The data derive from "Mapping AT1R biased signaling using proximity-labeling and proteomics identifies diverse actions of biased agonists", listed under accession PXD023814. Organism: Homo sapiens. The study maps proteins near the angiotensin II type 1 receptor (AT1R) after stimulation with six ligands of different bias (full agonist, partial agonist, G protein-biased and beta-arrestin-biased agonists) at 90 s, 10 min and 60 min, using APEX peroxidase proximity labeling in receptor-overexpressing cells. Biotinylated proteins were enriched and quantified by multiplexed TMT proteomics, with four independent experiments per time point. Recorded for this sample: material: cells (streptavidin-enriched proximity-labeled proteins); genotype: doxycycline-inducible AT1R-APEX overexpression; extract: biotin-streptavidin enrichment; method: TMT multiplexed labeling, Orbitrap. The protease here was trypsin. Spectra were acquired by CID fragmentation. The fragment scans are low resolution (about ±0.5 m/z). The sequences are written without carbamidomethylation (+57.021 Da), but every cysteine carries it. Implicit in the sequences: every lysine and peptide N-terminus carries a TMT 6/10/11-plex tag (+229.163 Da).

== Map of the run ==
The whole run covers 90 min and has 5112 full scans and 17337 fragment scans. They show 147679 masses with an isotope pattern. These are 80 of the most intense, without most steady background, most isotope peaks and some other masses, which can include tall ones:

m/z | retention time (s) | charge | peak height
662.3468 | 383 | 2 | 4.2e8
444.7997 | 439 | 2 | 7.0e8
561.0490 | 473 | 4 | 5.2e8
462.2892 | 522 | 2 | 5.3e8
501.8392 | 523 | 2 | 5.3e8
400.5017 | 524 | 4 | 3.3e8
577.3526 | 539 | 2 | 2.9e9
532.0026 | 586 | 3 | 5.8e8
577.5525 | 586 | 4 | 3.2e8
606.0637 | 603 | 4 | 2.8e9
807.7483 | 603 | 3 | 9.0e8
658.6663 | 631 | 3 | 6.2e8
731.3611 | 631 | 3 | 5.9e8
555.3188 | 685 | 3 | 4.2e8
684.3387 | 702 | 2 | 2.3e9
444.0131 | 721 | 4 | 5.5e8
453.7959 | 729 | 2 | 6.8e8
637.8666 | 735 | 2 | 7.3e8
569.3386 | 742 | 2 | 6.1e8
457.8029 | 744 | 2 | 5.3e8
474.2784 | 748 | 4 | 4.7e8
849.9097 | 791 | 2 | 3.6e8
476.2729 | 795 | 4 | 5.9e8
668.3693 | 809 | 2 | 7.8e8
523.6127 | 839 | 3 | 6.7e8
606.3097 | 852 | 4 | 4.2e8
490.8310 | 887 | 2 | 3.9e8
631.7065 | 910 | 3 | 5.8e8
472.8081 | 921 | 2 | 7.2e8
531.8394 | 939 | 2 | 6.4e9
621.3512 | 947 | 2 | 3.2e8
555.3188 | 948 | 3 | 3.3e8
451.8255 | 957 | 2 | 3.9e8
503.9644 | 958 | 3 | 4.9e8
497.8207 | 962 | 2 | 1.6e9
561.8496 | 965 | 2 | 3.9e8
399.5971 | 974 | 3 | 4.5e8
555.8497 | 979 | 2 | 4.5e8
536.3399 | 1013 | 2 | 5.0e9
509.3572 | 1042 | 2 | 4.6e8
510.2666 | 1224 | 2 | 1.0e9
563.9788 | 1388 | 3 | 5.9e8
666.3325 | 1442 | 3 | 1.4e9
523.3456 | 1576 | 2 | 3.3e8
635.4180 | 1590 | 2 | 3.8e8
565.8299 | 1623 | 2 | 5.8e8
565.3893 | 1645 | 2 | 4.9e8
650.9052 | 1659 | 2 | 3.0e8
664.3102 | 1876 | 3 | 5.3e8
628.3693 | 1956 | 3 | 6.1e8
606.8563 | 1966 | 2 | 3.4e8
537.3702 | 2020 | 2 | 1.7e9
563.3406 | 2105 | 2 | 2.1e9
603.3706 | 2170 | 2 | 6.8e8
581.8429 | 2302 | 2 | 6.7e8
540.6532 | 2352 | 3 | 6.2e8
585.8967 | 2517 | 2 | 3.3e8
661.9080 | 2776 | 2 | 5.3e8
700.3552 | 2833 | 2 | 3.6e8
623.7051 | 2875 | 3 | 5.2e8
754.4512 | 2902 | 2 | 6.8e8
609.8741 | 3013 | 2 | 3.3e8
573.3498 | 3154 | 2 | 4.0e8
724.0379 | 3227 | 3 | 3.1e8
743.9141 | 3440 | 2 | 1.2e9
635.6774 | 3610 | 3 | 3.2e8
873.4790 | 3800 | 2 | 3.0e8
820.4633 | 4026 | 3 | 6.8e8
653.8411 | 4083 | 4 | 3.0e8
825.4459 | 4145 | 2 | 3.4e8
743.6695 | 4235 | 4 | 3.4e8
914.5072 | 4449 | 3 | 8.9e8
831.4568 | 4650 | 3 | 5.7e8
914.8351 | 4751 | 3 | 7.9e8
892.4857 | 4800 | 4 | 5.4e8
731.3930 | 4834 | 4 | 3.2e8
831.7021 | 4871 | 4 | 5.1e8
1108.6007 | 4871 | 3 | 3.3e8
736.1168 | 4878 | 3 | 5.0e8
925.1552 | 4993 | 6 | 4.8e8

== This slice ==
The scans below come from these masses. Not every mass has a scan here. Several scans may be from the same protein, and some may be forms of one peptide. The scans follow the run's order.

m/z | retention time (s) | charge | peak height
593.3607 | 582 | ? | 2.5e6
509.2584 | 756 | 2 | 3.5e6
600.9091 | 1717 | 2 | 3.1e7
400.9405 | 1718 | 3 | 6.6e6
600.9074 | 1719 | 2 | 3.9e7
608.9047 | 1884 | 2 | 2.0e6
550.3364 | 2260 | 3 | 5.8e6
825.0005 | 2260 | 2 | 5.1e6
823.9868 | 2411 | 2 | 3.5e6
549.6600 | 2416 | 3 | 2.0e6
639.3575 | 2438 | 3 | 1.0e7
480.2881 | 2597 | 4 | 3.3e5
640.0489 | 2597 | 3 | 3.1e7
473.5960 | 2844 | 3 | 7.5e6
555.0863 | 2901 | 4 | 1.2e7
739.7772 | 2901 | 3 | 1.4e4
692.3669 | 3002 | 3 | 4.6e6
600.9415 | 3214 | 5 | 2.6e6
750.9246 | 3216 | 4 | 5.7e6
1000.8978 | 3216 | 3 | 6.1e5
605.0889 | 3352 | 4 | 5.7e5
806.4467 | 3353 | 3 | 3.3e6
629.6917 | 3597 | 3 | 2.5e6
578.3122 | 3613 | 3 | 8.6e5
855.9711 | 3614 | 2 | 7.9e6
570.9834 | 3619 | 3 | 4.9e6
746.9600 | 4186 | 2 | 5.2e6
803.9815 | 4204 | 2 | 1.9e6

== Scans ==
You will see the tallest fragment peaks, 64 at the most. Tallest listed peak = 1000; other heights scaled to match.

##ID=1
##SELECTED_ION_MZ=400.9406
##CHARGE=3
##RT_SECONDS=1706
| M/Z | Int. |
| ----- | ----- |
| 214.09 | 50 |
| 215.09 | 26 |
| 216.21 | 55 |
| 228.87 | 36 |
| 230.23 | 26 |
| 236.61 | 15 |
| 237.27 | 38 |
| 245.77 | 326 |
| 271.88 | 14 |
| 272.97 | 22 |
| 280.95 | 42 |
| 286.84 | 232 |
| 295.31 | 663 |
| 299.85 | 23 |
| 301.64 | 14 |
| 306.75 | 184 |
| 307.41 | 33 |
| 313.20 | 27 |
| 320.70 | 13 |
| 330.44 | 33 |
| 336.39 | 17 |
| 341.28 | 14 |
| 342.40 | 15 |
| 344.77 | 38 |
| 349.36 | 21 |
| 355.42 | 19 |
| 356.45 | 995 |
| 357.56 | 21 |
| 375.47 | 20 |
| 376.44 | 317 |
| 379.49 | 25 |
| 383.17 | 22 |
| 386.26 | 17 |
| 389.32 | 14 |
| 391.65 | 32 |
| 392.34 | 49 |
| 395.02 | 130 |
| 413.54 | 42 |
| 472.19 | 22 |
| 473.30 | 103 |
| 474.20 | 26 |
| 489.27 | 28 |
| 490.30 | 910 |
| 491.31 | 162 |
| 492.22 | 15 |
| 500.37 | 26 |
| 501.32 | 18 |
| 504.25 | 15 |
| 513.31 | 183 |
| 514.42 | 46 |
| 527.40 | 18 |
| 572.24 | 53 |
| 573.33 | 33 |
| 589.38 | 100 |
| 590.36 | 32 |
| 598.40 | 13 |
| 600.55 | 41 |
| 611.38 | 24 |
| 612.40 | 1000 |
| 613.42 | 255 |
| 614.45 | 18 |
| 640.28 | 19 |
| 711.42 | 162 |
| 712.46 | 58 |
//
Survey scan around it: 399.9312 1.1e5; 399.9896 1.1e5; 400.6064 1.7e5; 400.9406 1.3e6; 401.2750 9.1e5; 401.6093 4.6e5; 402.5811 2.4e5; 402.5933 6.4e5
Best candidate: VIAVVNK - 0.90
Source protein: Afadin (AFDN, P55196)
Fragment matches: 376.44 y(1), 490.30 y(2), 245.77 y(2)++, 589.38 y(3), 295.31 y(3)++, 344.77 y(4)++, 513.31 b(3), 612.40 b(4), 306.75 b(4)++, 711.42 b(5), 356.45 b(5)++, 473.30 y(2)-NH3, 395.02 parent-H2O+++, 474.20 y(2)-NH3 13C, 491.31 y(2) 13C, 514.42 b(3) 13C, 590.36 y(3) 13C, 613.42 b(4) 13C, 712.46 b(5) 13C

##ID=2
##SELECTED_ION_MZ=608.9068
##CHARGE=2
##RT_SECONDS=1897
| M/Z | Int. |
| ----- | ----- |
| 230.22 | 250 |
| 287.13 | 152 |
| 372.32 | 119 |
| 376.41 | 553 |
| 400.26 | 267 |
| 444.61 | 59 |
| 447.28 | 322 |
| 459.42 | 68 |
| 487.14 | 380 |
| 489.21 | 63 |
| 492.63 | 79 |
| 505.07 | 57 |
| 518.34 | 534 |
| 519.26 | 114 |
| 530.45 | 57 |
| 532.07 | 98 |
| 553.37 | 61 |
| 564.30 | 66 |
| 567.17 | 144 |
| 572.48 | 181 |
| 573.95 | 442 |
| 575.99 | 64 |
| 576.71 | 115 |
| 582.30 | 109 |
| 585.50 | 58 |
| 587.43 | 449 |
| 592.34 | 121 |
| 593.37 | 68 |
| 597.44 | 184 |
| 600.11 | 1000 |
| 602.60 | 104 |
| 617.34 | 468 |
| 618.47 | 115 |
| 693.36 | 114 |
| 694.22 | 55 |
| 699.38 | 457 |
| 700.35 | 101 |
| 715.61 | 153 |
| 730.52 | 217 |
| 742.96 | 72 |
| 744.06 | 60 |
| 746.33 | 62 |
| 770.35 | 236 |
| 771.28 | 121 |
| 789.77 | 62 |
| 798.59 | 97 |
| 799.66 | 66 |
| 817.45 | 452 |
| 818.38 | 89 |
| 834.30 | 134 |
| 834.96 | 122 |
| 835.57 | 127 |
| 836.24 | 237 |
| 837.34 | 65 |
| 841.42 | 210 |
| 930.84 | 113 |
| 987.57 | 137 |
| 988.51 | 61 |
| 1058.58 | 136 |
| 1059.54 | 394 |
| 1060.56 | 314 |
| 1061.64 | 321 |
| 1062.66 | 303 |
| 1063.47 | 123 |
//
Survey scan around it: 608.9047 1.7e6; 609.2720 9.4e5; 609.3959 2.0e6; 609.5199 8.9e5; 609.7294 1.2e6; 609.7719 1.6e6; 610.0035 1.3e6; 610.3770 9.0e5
Best candidate: GLSIVAAK - 0.99
Source protein: Afadin (AFDN, P55196)
Fragment matches: 376.41 y(1), 447.28 y(2), 518.34 y(3), 617.34 y(4), 730.52 y(5), 817.45 y(6), 287.13 b(1), 400.26 b(2), 487.14 b(3), 699.38 b(5), 770.35 b(6), 841.42 b(7), 582.30 b(4)-H2O, 372.32 a(2), 459.42 a(3), 600.11 parent-H2O++, 519.26 y(3) 13C, 618.47 y(4) 13C, 700.35 b(5) 13C, 771.28 b(6) 13C, 818.38 y(6) 13C

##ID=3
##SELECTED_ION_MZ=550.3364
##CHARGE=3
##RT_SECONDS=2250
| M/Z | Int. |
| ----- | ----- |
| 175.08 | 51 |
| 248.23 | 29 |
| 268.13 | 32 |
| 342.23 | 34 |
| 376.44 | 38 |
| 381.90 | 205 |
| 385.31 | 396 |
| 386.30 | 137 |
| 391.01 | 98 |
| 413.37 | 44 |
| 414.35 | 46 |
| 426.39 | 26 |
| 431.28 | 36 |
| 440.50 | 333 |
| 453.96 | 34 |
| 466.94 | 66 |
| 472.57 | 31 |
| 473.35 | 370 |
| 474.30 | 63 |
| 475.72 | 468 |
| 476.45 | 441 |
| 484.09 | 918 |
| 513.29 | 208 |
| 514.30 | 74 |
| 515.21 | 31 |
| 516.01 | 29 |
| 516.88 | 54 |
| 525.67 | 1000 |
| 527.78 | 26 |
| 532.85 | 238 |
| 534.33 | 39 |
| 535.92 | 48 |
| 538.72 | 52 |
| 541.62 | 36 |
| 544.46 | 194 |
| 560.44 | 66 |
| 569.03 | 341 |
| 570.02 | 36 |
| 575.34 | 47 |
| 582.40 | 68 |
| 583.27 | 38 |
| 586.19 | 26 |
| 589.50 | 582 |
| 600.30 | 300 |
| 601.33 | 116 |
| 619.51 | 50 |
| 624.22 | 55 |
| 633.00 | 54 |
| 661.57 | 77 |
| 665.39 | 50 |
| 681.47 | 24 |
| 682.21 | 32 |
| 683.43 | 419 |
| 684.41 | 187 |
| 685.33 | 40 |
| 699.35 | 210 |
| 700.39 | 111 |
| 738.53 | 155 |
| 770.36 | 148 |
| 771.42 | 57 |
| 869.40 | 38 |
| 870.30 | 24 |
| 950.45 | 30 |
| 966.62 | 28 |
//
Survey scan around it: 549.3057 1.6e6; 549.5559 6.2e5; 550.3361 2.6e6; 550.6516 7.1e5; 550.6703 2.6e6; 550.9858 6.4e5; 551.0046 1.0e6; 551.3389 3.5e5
Best candidate: AIPATPVAVSQPIR - 0.99
Source protein: Afadin (AFDN, P55196)
Fragment matches: 175.08 y(1), 385.31 y(3), 513.29 y(4), 600.30 y(5), 699.35 y(6), 770.36 y(7), 869.40 y(8), 966.62 y(9), 484.09 y(9)++, 534.33 y(10)++, 414.35 b(2), 582.40 b(4), 683.43 b(5), 391.01 b(6)++, 440.50 b(7)++, 475.72 b(8)++, 525.67 b(9)++, 569.03 b(10)++, 665.39 b(5)-H2O, 544.46 parent-H2O+++, 514.30 y(4) 13C, 601.33 y(5) 13C, 684.41 b(5) 13C, 700.39 y(6) 13C, 771.42 y(7) 13C, 870.30 y(8) 13C

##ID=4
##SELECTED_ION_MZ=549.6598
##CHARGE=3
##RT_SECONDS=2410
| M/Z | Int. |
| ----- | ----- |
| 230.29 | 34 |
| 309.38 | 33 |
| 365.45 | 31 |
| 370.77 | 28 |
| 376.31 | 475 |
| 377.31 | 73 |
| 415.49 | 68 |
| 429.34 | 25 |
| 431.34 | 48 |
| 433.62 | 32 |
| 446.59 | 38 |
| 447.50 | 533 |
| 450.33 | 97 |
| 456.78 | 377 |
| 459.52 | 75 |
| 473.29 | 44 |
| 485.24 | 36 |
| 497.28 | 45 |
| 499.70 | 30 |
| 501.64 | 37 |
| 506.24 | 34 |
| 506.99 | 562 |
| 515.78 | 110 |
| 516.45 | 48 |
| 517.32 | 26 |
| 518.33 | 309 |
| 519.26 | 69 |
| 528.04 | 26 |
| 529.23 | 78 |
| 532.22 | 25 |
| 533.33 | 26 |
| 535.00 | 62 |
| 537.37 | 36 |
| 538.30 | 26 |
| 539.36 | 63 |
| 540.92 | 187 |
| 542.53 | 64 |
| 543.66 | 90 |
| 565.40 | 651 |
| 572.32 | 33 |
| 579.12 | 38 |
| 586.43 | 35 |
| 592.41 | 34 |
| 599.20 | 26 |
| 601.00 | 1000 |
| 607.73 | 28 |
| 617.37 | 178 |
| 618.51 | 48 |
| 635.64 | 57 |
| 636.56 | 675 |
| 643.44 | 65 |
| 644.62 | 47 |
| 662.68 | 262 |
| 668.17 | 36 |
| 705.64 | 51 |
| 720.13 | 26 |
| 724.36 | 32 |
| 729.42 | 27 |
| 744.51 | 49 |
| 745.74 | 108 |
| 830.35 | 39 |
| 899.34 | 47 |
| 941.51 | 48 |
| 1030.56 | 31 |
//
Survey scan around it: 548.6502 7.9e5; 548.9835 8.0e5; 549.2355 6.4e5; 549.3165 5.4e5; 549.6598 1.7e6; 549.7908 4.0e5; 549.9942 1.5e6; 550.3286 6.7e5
Against scan 2, this peptide measures about 430.16 Da heavier. The peaks in common include scan 2's y(1), y(3) and y(4). Moved by the same mass: that scan's b(2) to 830.35 (b(6) here).
Best candidate: QNGMGLSIVAAK - 0.99
Source protein: Afadin (AFDN, P55196)
Fragment matches: 376.31 y(1), 518.33 y(3), 617.37 y(4), 529.23 b(3), 830.35 b(6), 1030.56 b(8), 515.78 b(8)++, 565.40 b(9)++, 601.00 b(10)++, 636.56 b(11)++, 429.34 y(2)-H2O, 456.78 y(7)-H2O++, 450.33 b(7)-H2O++, 506.99 b(8)-H2O++, 543.66 parent-H2O+++, 377.31 y(1) 13C, 519.26 y(3) 13C, 618.51 y(4) 13C

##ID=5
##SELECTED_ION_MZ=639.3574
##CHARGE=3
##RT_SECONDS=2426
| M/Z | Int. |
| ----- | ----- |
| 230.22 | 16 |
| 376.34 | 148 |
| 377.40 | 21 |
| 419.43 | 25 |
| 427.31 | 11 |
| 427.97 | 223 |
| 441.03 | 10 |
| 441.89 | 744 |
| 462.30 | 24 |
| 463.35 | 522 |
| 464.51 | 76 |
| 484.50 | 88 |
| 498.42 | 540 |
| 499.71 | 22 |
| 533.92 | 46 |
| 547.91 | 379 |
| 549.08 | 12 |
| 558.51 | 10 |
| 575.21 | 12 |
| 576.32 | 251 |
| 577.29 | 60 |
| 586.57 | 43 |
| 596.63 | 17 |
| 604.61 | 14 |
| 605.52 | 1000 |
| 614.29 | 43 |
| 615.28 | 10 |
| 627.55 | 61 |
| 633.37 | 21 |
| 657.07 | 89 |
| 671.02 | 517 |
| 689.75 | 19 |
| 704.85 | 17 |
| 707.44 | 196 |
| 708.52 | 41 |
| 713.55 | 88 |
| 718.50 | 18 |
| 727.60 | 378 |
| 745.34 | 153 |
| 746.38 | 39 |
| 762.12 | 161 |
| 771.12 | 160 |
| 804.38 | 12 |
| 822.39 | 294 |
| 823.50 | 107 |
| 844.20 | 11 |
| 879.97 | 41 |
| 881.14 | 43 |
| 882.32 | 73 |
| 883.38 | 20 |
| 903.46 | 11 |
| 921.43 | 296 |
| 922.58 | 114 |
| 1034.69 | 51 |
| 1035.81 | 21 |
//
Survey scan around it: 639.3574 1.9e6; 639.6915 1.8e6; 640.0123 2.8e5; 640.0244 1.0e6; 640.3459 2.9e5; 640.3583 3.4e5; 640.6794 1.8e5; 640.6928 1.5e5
Best candidate: QQQMHIVDMLSK - 0.99
Source protein: Afadin (AFDN, P55196)
Fragment matches: 376.34 y(1), 463.35 y(2), 576.32 y(3), 707.44 y(4), 822.39 y(5), 921.43 y(6), 1034.69 y(7), 586.57 y(8)++, 614.29 b(3), 745.34 b(4), 882.32 b(5), 441.89 b(5)++, 498.42 b(6)++, 547.91 b(7)++, 605.52 b(8)++, 671.02 b(9)++, 727.60 b(10)++, 762.12 b(11)-H2O++, 771.12 b(11)++ or y(11)-H2O++, 633.37 parent-H2O+++, 377.40 y(1) 13C, 464.51 y(2) 13C, 577.29 y(3) 13C, 615.28 b(3) 13C, 708.52 y(4) 13C, 746.38 b(4) 13C, 823.50 y(5) 13C, 883.38 b(5) 13C, 922.58 y(6) 13C, 1035.81 y(7) 13C

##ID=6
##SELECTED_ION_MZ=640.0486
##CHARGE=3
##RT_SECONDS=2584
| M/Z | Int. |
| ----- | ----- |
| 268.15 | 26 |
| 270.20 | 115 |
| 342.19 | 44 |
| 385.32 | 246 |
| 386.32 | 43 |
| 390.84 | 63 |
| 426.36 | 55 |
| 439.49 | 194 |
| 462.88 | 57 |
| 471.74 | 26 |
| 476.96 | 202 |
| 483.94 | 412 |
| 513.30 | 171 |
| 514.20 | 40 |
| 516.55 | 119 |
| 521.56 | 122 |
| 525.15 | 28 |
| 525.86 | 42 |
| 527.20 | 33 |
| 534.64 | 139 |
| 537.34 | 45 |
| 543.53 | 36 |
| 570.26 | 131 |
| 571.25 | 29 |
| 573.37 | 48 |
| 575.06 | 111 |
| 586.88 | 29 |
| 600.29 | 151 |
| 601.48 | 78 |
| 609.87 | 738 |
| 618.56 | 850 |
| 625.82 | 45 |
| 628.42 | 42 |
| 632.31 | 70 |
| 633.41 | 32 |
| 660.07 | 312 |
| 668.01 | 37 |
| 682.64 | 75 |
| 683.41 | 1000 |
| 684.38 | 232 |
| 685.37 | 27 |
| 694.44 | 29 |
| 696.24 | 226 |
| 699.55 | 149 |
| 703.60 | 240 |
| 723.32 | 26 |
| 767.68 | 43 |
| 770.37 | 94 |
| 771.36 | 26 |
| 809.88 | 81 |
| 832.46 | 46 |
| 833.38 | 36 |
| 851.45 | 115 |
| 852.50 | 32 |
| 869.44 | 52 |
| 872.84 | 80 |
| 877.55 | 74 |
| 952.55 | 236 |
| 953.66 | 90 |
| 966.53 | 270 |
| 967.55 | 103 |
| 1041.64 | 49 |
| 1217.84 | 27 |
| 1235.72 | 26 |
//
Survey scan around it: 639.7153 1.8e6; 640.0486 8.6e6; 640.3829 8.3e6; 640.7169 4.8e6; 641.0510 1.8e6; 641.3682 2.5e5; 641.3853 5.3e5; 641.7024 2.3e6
Against scan 3, this peptide measures about 269.14 Da heavier. Shared peaks include that scan's y(4), y(5), y(6), y(7), y(8), y(9), y(9)++ and y(10)++. Shifted by that mass, divided by the ion's charge: that scan's b(2) to 683.41 (b(5) here), b(4) to 851.45 (b(7) here), b(5) to 952.55 (b(8) here), b(7)++ to 575.06 (b(10)++ here), b(9)++ to 660.07 (b(12)++ here).
Best candidate: TPAAIPATPVAVSQPIR - 0.99
Source protein: Afadin (AFDN, P55196)
Fragment matches: 385.32 y(3), 513.30 y(4), 600.29 y(5), 699.55 y(6), 770.37 y(7), 869.44 y(8), 966.53 y(9), 483.94 y(9)++, 534.64 y(10)++, 1235.72 y(12), 618.56 y(12)++, 683.41 b(5), 851.45 b(7), 952.55 b(8), 476.96 b(8)++, 575.06 b(10)++, 660.07 b(12)++, 703.60 b(13)++, 270.20 y(2)-H2O, 516.55 b(9)-H2O++, 694.44 b(13)-H2O++, 570.26 b(4) or y(11)++, 386.32 y(3) 13C, 514.20 y(4) 13C, 684.38 b(5) 13C, 771.36 y(7) 13C, 953.66 b(8) 13C, 967.55 y(9) 13C

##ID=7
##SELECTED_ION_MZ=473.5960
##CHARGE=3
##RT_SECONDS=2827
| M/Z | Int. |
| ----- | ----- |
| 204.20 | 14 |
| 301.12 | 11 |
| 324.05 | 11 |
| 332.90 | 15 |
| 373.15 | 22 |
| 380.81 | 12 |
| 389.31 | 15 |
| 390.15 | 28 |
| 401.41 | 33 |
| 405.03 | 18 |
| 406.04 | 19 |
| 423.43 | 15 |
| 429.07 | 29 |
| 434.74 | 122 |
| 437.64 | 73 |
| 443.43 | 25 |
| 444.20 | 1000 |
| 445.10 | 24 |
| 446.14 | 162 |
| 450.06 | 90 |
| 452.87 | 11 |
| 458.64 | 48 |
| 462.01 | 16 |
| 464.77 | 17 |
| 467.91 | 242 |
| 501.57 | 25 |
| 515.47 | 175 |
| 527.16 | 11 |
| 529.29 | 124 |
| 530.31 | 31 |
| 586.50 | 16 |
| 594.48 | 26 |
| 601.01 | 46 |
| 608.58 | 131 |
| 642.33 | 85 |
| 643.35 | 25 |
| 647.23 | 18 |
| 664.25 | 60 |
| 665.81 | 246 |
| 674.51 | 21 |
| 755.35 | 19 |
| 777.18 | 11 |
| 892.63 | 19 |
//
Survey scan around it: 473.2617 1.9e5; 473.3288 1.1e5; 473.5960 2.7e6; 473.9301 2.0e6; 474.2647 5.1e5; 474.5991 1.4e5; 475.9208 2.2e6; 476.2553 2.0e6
Best candidate: LADIIHHWNA - 0.99
Source protein: Afadin (AFDN, P55196)
Fragment matches: 390.15 y(3), 664.25 y(5), 446.14 y(7)++, 529.29 b(3), 642.33 b(4), 515.47 b(7)++, 608.58 b(8)++, 665.81 b(9)++, 444.20 b(9)+++, 373.15 y(3)-NH3, 467.91 parent-H2O+++, 530.31 b(3) 13C, 643.35 b(4) 13C

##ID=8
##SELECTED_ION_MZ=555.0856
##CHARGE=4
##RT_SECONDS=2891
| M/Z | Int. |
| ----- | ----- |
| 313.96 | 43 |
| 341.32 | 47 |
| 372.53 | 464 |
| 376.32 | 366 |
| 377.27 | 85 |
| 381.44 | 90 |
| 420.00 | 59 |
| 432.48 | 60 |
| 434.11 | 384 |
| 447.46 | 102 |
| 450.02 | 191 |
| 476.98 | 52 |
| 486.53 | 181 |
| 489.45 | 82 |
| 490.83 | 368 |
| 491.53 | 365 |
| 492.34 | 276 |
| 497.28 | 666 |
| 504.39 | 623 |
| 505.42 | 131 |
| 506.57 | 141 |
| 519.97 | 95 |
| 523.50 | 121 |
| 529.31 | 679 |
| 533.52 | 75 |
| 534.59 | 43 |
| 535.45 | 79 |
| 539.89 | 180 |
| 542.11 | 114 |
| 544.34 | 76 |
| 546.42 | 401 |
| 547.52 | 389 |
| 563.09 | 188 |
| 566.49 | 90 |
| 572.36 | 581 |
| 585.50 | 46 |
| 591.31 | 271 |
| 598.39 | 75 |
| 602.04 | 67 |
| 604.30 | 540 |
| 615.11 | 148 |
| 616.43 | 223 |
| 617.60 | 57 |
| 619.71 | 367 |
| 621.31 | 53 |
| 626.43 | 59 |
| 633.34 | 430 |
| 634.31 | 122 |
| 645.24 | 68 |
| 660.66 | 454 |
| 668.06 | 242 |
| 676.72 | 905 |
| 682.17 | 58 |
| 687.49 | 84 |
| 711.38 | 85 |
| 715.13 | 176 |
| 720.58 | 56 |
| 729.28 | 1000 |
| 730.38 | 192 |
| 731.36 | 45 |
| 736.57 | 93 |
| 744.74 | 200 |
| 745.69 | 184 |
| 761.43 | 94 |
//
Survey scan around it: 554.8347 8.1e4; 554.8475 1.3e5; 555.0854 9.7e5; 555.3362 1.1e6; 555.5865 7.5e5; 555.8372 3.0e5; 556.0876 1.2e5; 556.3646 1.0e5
Best candidate: AITTLHNLLLHQEGAK - 0.99
Source protein: Catenin beta-1 (CTNNB1, P35222)
Fragment matches: 376.32 y(1), 447.46 y(2), 504.39 y(3), 633.34 y(4), 761.43 y(5), 381.44 y(5)++, 450.02 y(6)++, 506.57 y(7)++, 563.09 y(8)++, 619.71 y(9)++, 676.72 y(10)++, 616.43 b(4), 490.83 b(7)++, 604.30 b(9)++, 660.66 b(10)++, 729.28 b(11)++, 572.36 b(13)+++, 598.39 b(4)-H2O, 497.28 y(11)+++ or b(3)-H2O, 377.27 y(1) 13C, 505.42 y(3) 13C, 617.60 b(4) 13C, 634.31 y(4) 13C

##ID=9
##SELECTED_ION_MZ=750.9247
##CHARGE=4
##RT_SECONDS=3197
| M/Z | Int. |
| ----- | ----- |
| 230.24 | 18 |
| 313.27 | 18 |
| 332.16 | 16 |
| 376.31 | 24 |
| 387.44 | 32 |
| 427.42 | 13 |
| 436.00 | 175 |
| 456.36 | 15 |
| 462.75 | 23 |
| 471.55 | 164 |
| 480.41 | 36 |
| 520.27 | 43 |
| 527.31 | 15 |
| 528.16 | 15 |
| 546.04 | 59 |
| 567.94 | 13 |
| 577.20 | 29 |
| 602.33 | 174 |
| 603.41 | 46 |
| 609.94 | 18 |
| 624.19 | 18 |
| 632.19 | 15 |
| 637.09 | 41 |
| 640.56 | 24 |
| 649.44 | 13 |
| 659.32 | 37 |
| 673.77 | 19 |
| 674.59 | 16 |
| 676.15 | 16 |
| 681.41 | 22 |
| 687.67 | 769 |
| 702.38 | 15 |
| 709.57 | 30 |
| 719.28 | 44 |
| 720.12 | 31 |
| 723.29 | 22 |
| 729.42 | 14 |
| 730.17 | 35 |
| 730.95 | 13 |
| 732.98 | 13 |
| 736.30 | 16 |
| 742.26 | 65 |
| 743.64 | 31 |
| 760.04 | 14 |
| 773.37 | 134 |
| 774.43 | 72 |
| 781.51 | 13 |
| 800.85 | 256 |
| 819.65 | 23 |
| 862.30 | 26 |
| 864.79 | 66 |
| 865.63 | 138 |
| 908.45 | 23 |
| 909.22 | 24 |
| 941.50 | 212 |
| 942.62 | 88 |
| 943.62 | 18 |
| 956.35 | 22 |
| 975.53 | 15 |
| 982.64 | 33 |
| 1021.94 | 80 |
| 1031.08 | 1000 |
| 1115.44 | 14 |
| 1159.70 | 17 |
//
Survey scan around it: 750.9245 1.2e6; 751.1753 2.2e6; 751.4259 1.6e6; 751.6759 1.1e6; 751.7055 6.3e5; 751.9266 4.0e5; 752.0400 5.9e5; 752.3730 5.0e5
Best candidate: TQSLNPAPFSPLTAQQMKPEK - 0.99
Source protein: Afadin (AFDN, P55196)
Fragment matches: 376.31 y(1), 602.33 y(3), 480.41 y(4)++, 709.57 y(8)++, 908.45 y(12)++, 1031.08 y(14)++, 687.67 y(14)+++, 659.32 b(4), 773.37 b(5), 436.00 b(6)++, 941.50 b(7), 471.55 b(7)++ or y(4)-H2O++, 603.41 y(3) 13C, 774.43 b(5) 13C, 942.62 b(7) 13C

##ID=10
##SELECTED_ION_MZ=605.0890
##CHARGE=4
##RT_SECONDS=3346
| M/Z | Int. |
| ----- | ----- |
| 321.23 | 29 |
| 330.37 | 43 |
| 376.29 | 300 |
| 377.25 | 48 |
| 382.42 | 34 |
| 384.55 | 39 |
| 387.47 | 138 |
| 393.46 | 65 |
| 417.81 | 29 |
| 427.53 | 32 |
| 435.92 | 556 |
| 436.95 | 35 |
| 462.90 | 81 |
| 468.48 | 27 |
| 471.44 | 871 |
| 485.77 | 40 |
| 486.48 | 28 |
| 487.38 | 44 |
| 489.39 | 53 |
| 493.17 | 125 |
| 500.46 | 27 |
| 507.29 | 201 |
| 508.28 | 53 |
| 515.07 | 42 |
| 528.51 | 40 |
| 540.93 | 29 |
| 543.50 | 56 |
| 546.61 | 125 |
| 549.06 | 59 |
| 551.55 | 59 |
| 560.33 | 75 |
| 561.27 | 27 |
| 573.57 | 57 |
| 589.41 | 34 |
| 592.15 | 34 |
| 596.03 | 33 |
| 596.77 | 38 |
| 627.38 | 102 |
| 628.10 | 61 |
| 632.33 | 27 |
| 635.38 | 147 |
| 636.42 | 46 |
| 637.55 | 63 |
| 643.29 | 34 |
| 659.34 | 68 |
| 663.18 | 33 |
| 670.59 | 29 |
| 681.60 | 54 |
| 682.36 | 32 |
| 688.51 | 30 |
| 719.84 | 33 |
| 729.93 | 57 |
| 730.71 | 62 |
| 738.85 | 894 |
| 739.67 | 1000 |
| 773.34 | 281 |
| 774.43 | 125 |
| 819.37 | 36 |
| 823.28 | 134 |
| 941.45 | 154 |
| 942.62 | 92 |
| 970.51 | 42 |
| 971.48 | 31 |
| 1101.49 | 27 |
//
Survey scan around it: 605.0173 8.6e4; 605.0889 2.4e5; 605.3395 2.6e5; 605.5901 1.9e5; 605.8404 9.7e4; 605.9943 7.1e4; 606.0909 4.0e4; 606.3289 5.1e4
Relative to scan 9, the neutral mass is about 583.34 Da lighter. The peaks in common include that scan's b(4), b(5), b(6)++, b(7) and y(1).
Best candidate: TQSLNPAPFSPLTAQQMK - 0.99
Source protein: Afadin (AFDN, P55196)
Fragment matches: 376.29 y(1), 507.29 y(2), 635.38 y(3), 738.85 y(11)++, 823.28 y(13)++, 659.34 b(4), 773.34 b(5), 387.47 b(5)++, 435.92 b(6)++, 941.45 b(7), 471.44 b(7)++, 377.25 y(1) 13C, 508.28 y(2) 13C, 636.42 y(3) 13C, 942.62 b(7) 13C

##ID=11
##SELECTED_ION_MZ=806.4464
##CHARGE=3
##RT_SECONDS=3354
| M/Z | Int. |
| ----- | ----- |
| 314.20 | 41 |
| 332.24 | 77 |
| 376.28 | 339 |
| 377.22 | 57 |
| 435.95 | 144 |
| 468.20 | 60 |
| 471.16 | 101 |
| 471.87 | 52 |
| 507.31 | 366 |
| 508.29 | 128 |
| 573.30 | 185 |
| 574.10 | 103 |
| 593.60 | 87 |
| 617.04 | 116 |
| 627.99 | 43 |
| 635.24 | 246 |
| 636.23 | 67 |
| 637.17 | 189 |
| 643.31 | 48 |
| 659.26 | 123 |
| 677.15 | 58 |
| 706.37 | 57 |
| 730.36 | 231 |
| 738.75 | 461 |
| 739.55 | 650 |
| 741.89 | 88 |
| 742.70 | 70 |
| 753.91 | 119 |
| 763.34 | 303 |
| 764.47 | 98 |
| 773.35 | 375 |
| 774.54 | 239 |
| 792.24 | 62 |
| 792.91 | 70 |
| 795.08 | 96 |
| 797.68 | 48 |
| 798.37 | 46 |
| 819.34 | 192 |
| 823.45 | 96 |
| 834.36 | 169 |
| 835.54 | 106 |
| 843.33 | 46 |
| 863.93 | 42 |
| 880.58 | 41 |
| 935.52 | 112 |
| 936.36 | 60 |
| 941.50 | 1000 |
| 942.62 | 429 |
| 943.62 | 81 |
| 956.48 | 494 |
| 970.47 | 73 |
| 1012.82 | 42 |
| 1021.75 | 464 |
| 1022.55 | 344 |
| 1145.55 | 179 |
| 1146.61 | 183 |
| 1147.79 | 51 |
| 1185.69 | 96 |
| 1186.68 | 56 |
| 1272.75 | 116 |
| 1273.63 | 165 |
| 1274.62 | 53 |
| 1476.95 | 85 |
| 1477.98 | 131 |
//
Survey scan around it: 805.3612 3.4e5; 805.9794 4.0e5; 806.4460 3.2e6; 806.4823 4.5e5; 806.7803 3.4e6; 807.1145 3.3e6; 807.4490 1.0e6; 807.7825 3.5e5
The same neutral mass as scan 10, in a different charge state and at about the same time. Shared peaks include that scan's b(5), b(7), b(7)++, y(1), y(2), y(3), y(11)++ and y(13)++.
Best candidate: TQSLNPAPFSPLTAQQMK - 0.99
Source protein: Afadin (AFDN, P55196)
Fragment matches: 376.28 y(1), 507.31 y(2), 635.24 y(3), 763.34 y(4), 834.36 y(5), 935.52 y(6), 468.20 y(6)++, 1145.55 y(8), 573.30 y(8)++, 617.04 y(9)++, 738.75 y(11)++, 823.45 y(13)++, 659.26 b(4), 773.35 b(5), 941.50 b(7), 471.16 b(7)++, 1185.69 b(9), 593.60 b(9)++, 637.17 b(10)++, 741.89 b(12)++, 792.24 b(13)++, 956.48 b(16)++, 1021.75 b(17)++, 627.99 b(10)-H2O++, 730.36 y(11)-NH3++ or y(11)-H2O++, 819.34 b(14)-H2O++ or b(14)-NH3++, 377.22 y(1) 13C, 508.29 y(2) 13C, 636.23 y(3) 13C, 764.47 y(4) 13C, 835.54 y(5) 13C, 942.62 b(7) 13C, 1186.68 b(9) 13C

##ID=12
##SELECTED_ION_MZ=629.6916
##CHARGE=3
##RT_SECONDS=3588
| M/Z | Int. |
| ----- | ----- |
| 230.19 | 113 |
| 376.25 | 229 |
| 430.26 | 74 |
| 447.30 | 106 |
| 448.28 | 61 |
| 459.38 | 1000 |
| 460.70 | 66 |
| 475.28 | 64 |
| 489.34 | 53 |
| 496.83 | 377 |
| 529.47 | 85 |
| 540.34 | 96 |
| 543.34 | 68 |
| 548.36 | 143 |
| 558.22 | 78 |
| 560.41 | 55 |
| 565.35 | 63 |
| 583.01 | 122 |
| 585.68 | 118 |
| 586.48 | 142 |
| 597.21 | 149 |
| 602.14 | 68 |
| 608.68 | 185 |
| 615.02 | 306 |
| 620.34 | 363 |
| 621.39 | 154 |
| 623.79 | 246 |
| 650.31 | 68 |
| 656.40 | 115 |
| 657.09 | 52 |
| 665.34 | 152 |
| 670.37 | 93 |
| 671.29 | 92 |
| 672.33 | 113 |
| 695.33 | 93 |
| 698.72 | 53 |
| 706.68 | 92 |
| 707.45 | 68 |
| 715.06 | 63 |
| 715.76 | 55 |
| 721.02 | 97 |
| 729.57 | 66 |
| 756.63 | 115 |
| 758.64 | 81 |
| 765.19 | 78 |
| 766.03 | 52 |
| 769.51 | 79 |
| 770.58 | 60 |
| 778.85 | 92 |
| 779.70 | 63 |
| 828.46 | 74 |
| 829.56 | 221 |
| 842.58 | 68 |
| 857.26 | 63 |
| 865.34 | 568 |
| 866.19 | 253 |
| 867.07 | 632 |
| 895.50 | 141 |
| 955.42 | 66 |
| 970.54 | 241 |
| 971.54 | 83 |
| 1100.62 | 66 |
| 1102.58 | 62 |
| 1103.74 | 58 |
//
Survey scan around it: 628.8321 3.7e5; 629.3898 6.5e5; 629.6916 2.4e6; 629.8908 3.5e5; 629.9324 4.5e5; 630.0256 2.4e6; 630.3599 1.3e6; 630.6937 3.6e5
Best candidate: TQVLSPDSLFTAK with a sodium ion in place of a proton (+21.982 Da); the site is not settled - 0.90
Source protein: Afadin (AFDN, P55196)
Fragment matches: 376.25 y(1), 447.30 y(2), 548.36 y(3), 695.33 y(4), 895.50 y(6), 565.35 y(8)++, 608.68 y(9)++, 665.34 y(10)++, 715.06 y(11)++, 778.85 y(12)++, 459.38 b(2), 230.19 b(2)++, 558.22 b(3), 496.83 b(7)++, 597.21 b(9)++, 670.37 b(10)++, 721.02 b(11)++, 756.63 b(12)++, 430.26 y(2)-NH3, 656.40 y(10)-H2O++, 540.34 b(3)-H2O or b(8)++, 623.79 parent-H2O+++

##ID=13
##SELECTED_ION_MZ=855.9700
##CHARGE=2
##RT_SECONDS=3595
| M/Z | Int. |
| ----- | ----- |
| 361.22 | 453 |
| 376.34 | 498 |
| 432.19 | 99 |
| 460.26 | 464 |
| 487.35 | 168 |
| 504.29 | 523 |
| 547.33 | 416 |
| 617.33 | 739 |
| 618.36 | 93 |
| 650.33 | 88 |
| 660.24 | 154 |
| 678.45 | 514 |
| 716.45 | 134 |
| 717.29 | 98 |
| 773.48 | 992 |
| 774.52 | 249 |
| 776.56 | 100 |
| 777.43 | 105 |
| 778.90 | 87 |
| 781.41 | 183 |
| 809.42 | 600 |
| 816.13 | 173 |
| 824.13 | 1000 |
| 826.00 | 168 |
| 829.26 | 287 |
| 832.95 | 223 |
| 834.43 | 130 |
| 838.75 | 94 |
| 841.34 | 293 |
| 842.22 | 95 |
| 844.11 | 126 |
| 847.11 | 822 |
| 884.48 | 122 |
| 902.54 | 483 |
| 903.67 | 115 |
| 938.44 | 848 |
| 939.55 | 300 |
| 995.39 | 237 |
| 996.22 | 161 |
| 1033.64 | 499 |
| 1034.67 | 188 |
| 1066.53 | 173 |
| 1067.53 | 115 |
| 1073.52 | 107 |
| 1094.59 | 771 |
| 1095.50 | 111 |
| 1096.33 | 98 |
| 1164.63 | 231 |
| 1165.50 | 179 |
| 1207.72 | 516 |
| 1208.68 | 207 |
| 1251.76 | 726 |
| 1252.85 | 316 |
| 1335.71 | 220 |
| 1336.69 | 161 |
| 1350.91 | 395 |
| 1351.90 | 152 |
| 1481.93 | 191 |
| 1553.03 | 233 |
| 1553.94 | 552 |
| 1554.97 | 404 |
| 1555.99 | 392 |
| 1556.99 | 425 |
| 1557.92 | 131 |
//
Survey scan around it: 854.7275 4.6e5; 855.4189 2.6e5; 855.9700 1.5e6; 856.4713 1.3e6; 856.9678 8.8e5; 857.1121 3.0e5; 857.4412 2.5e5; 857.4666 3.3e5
Best candidate: MVSMMEGVIQK - 0.99
Source protein: Afadin (AFDN, P55196)
Fragment matches: 376.34 y(1), 504.29 y(2), 617.33 y(3), 716.45 y(4), 773.48 y(5), 902.54 y(6), 1033.64 y(7), 1164.63 y(8), 1251.76 y(9), 1350.91 y(10), 361.22 b(1), 460.26 b(2), 547.33 b(3), 678.45 b(4), 809.42 b(5), 938.44 b(6), 995.39 b(7), 1094.59 b(8), 1207.72 b(9), 1335.71 b(10), 487.35 y(2)-NH3, 432.19 a(2), 650.33 a(4), 781.41 a(5), 1066.53 a(8), 847.11 parent-H2O++, 618.36 y(3) 13C, 774.52 y(5) 13C, 903.67 y(6) 13C, 939.55 b(6) 13C, 996.22 b(7) 13C, 1034.67 y(7) 13C, 1095.50 b(8) 13C, 1165.50 y(8) 13C, 1208.68 b(9) 13C, 1252.85 y(9) 13C, 1336.69 b(10) 13C, 1351.90 y(10) 13C

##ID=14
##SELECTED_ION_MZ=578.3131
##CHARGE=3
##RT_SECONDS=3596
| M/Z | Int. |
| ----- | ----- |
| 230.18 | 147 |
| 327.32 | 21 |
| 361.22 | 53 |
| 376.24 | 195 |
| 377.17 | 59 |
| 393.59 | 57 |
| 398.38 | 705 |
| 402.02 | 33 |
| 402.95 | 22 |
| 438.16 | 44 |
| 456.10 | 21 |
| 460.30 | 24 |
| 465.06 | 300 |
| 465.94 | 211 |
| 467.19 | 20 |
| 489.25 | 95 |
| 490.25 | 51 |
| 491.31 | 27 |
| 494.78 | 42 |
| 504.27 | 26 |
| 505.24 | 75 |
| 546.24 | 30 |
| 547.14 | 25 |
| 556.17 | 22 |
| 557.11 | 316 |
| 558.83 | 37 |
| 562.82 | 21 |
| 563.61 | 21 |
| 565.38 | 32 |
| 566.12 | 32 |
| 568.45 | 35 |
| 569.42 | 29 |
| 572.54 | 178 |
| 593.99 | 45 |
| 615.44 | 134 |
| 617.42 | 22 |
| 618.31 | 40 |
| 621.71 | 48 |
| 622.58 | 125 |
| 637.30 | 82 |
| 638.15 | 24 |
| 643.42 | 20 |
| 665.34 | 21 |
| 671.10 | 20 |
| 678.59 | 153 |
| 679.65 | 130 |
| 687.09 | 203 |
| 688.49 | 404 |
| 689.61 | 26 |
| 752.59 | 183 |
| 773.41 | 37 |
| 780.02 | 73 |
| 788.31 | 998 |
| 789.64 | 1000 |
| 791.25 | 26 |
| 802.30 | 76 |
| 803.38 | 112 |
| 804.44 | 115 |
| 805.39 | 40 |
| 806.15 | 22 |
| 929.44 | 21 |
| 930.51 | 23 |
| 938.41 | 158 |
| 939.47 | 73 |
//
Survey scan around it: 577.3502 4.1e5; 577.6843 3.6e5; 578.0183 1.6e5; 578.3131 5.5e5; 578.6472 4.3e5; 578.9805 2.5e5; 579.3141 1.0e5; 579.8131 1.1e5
Best candidate: MVSMMEGVIQK and a sodium ion in place of a proton (+21.982 Da), position not fixed by the fragments - 0.30
Source protein: Afadin (AFDN, P55196), if the peptide is right
Fragment matches: 376.24 y(1), 504.27 y(2), 617.42 y(3), 773.41 y(5), 593.99 y(8)++, 637.30 y(9)++, 687.09 y(10)++, 361.22 b(1), 460.30 b(2), 615.44 b(9)++, 572.54 parent-H2O+++, 377.17 y(1) 13C

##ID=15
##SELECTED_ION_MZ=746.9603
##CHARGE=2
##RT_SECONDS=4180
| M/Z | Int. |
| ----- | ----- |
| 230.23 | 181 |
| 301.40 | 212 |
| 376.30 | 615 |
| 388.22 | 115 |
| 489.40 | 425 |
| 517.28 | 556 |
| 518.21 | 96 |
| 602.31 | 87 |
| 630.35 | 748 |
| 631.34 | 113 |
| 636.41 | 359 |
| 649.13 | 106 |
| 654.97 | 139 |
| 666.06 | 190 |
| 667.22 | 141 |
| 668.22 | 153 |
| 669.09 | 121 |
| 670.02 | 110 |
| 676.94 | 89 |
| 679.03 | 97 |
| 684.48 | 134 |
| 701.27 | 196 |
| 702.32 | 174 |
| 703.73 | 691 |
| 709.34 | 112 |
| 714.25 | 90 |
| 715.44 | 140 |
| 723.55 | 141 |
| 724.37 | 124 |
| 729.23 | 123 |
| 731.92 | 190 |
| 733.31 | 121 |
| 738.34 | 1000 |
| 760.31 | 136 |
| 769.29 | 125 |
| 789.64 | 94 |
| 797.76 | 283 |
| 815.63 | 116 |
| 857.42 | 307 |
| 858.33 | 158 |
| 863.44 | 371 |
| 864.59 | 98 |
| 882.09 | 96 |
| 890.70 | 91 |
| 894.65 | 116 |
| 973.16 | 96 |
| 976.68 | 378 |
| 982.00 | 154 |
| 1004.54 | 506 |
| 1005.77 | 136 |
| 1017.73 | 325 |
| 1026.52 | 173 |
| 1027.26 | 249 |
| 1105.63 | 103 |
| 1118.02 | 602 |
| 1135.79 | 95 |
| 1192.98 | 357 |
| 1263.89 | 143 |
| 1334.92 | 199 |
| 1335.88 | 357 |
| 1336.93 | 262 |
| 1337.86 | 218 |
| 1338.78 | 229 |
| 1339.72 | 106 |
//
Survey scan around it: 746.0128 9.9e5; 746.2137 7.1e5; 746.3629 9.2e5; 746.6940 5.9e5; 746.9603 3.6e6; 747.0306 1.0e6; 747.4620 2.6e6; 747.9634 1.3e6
Best candidate: ASELLNFIK - 0.99
Source protein: Afadin (AFDN, P55196)
Fragment matches: 376.30 y(1), 489.40 y(2), 636.41 y(3), 863.44 y(5), 976.68 y(6), 1105.63 y(7), 388.22 b(2), 517.28 b(3), 630.35 b(4), 857.42 b(6), 1004.54 b(7), 715.44 a(5), 738.34 parent-H2O++, 518.21 b(3) 13C, 631.34 b(4) 13C, 858.33 b(6) 13C, 864.59 y(5) 13C

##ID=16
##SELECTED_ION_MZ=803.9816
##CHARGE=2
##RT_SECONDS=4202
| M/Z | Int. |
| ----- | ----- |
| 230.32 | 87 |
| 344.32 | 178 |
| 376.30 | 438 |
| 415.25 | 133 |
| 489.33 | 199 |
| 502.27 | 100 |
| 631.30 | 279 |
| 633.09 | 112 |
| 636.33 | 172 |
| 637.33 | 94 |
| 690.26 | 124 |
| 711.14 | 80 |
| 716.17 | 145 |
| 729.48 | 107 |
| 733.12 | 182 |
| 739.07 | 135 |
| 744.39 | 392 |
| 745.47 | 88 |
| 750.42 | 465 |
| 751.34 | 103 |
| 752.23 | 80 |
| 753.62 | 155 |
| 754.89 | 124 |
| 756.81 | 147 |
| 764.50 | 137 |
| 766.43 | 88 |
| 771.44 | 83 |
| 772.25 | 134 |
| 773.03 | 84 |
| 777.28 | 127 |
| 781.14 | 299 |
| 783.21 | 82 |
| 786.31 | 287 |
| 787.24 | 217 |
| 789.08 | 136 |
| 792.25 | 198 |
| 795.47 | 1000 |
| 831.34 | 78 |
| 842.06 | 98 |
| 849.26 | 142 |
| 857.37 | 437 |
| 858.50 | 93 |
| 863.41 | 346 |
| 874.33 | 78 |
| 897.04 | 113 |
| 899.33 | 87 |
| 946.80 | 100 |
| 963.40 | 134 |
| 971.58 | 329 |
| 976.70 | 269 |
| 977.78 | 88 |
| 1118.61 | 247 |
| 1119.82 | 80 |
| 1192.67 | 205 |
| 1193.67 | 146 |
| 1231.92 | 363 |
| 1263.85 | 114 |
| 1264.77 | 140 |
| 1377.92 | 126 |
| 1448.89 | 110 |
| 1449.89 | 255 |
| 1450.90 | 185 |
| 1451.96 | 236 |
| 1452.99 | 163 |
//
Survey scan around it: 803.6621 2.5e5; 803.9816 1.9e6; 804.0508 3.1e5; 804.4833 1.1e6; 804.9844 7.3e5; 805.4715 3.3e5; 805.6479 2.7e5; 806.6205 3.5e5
Against scan 15, the neutral mass is about 114.04 Da heavier. Recurring here: that scan's y(1), y(2), y(3), y(5) and y(6). Moved by the same mass: scan 15's b(2) to 502.27 (b(3) here), b(3) to 631.30 (b(4) here), b(4) to 744.39 (b(5) here), b(6) to 971.58 (b(7) here), b(7) to 1118.61 (b(8) here).
Best candidate: NASELLNFIK - 0.99
Source protein: Afadin (AFDN, P55196)
Fragment matches: 376.30 y(1), 489.33 y(2), 636.33 y(3), 750.42 y(4), 863.41 y(5), 976.70 y(6), 1192.67 y(8), 1263.85 y(9), 344.32 b(1), 415.25 b(2), 502.27 b(3), 631.30 b(4), 744.39 b(5), 857.37 b(6), 971.58 b(7), 1118.61 b(8), 1231.92 b(9), 637.33 y(3) 13C, 745.47 b(5) 13C, 751.34 y(4) 13C, 858.50 b(6) 13C, 977.78 y(6) 13C, 1193.67 y(8) 13C

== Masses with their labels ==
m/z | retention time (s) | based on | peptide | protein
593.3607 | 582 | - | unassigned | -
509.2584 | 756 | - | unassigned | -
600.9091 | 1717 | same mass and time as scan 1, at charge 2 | VIAVVNK | AFDN
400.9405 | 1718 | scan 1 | VIAVVNK | AFDN
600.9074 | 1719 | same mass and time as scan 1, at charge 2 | VIAVVNK | AFDN
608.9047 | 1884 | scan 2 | GLSIVAAK | AFDN
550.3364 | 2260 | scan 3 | AIPATPVAVSQPIR | AFDN
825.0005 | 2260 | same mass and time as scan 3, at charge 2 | AIPATPVAVSQPIR | AFDN
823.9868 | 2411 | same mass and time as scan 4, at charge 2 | QNGMGLSIVAAK | AFDN
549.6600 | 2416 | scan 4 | QNGMGLSIVAAK | AFDN
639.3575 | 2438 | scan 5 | QQQMHIVDMLSK | AFDN
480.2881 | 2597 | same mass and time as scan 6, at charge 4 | TPAAIPATPVAVSQPIR | AFDN
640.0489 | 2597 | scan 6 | TPAAIPATPVAVSQPIR | AFDN
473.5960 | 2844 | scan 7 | LADIIHHWNA | AFDN
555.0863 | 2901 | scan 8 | AITTLHNLLLHQEGAK | CTNNB1
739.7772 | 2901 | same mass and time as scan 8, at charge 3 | AITTLHNLLLHQEGAK | CTNNB1
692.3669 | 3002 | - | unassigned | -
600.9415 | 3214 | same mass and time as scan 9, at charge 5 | TQSLNPAPFSPLTAQQMKPEK | AFDN
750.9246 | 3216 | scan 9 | TQSLNPAPFSPLTAQQMKPEK | AFDN
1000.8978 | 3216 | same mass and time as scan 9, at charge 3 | TQSLNPAPFSPLTAQQMKPEK | AFDN
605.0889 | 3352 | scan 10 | TQSLNPAPFSPLTAQQMK | AFDN
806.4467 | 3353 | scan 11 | TQSLNPAPFSPLTAQQMK | AFDN
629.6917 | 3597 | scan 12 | TQVLSPDSLFTAK with a sodium ion in place of a proton (+21.982 Da); the site is not settled | AFDN
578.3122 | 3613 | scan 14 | MVSMMEGVIQK with a sodium ion in place of a proton (+21.982 Da) (unlocalised) (only a guess) | AFDN, if the peptide is right
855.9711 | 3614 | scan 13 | MVSMMEGVIQK | AFDN
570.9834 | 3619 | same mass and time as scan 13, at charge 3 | MVSMMEGVIQK | AFDN
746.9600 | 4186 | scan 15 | ASELLNFIK | AFDN
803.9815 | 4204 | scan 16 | NASELLNFIK | AFDN

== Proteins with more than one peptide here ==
- Scans 1, 2, 3, 4, 5, 6, 7, 9, 10, 11, 12, 13, 15 and 16: 13 peptides of Afadin (AFDN, P55196). These scans cover residues 13-22, 663-680, 694-703, 1015-1026, 1345-1361, 1446-1466, 1527-1538 and 1717-1729 of its 1824 residues. Scan 14 may belong here too.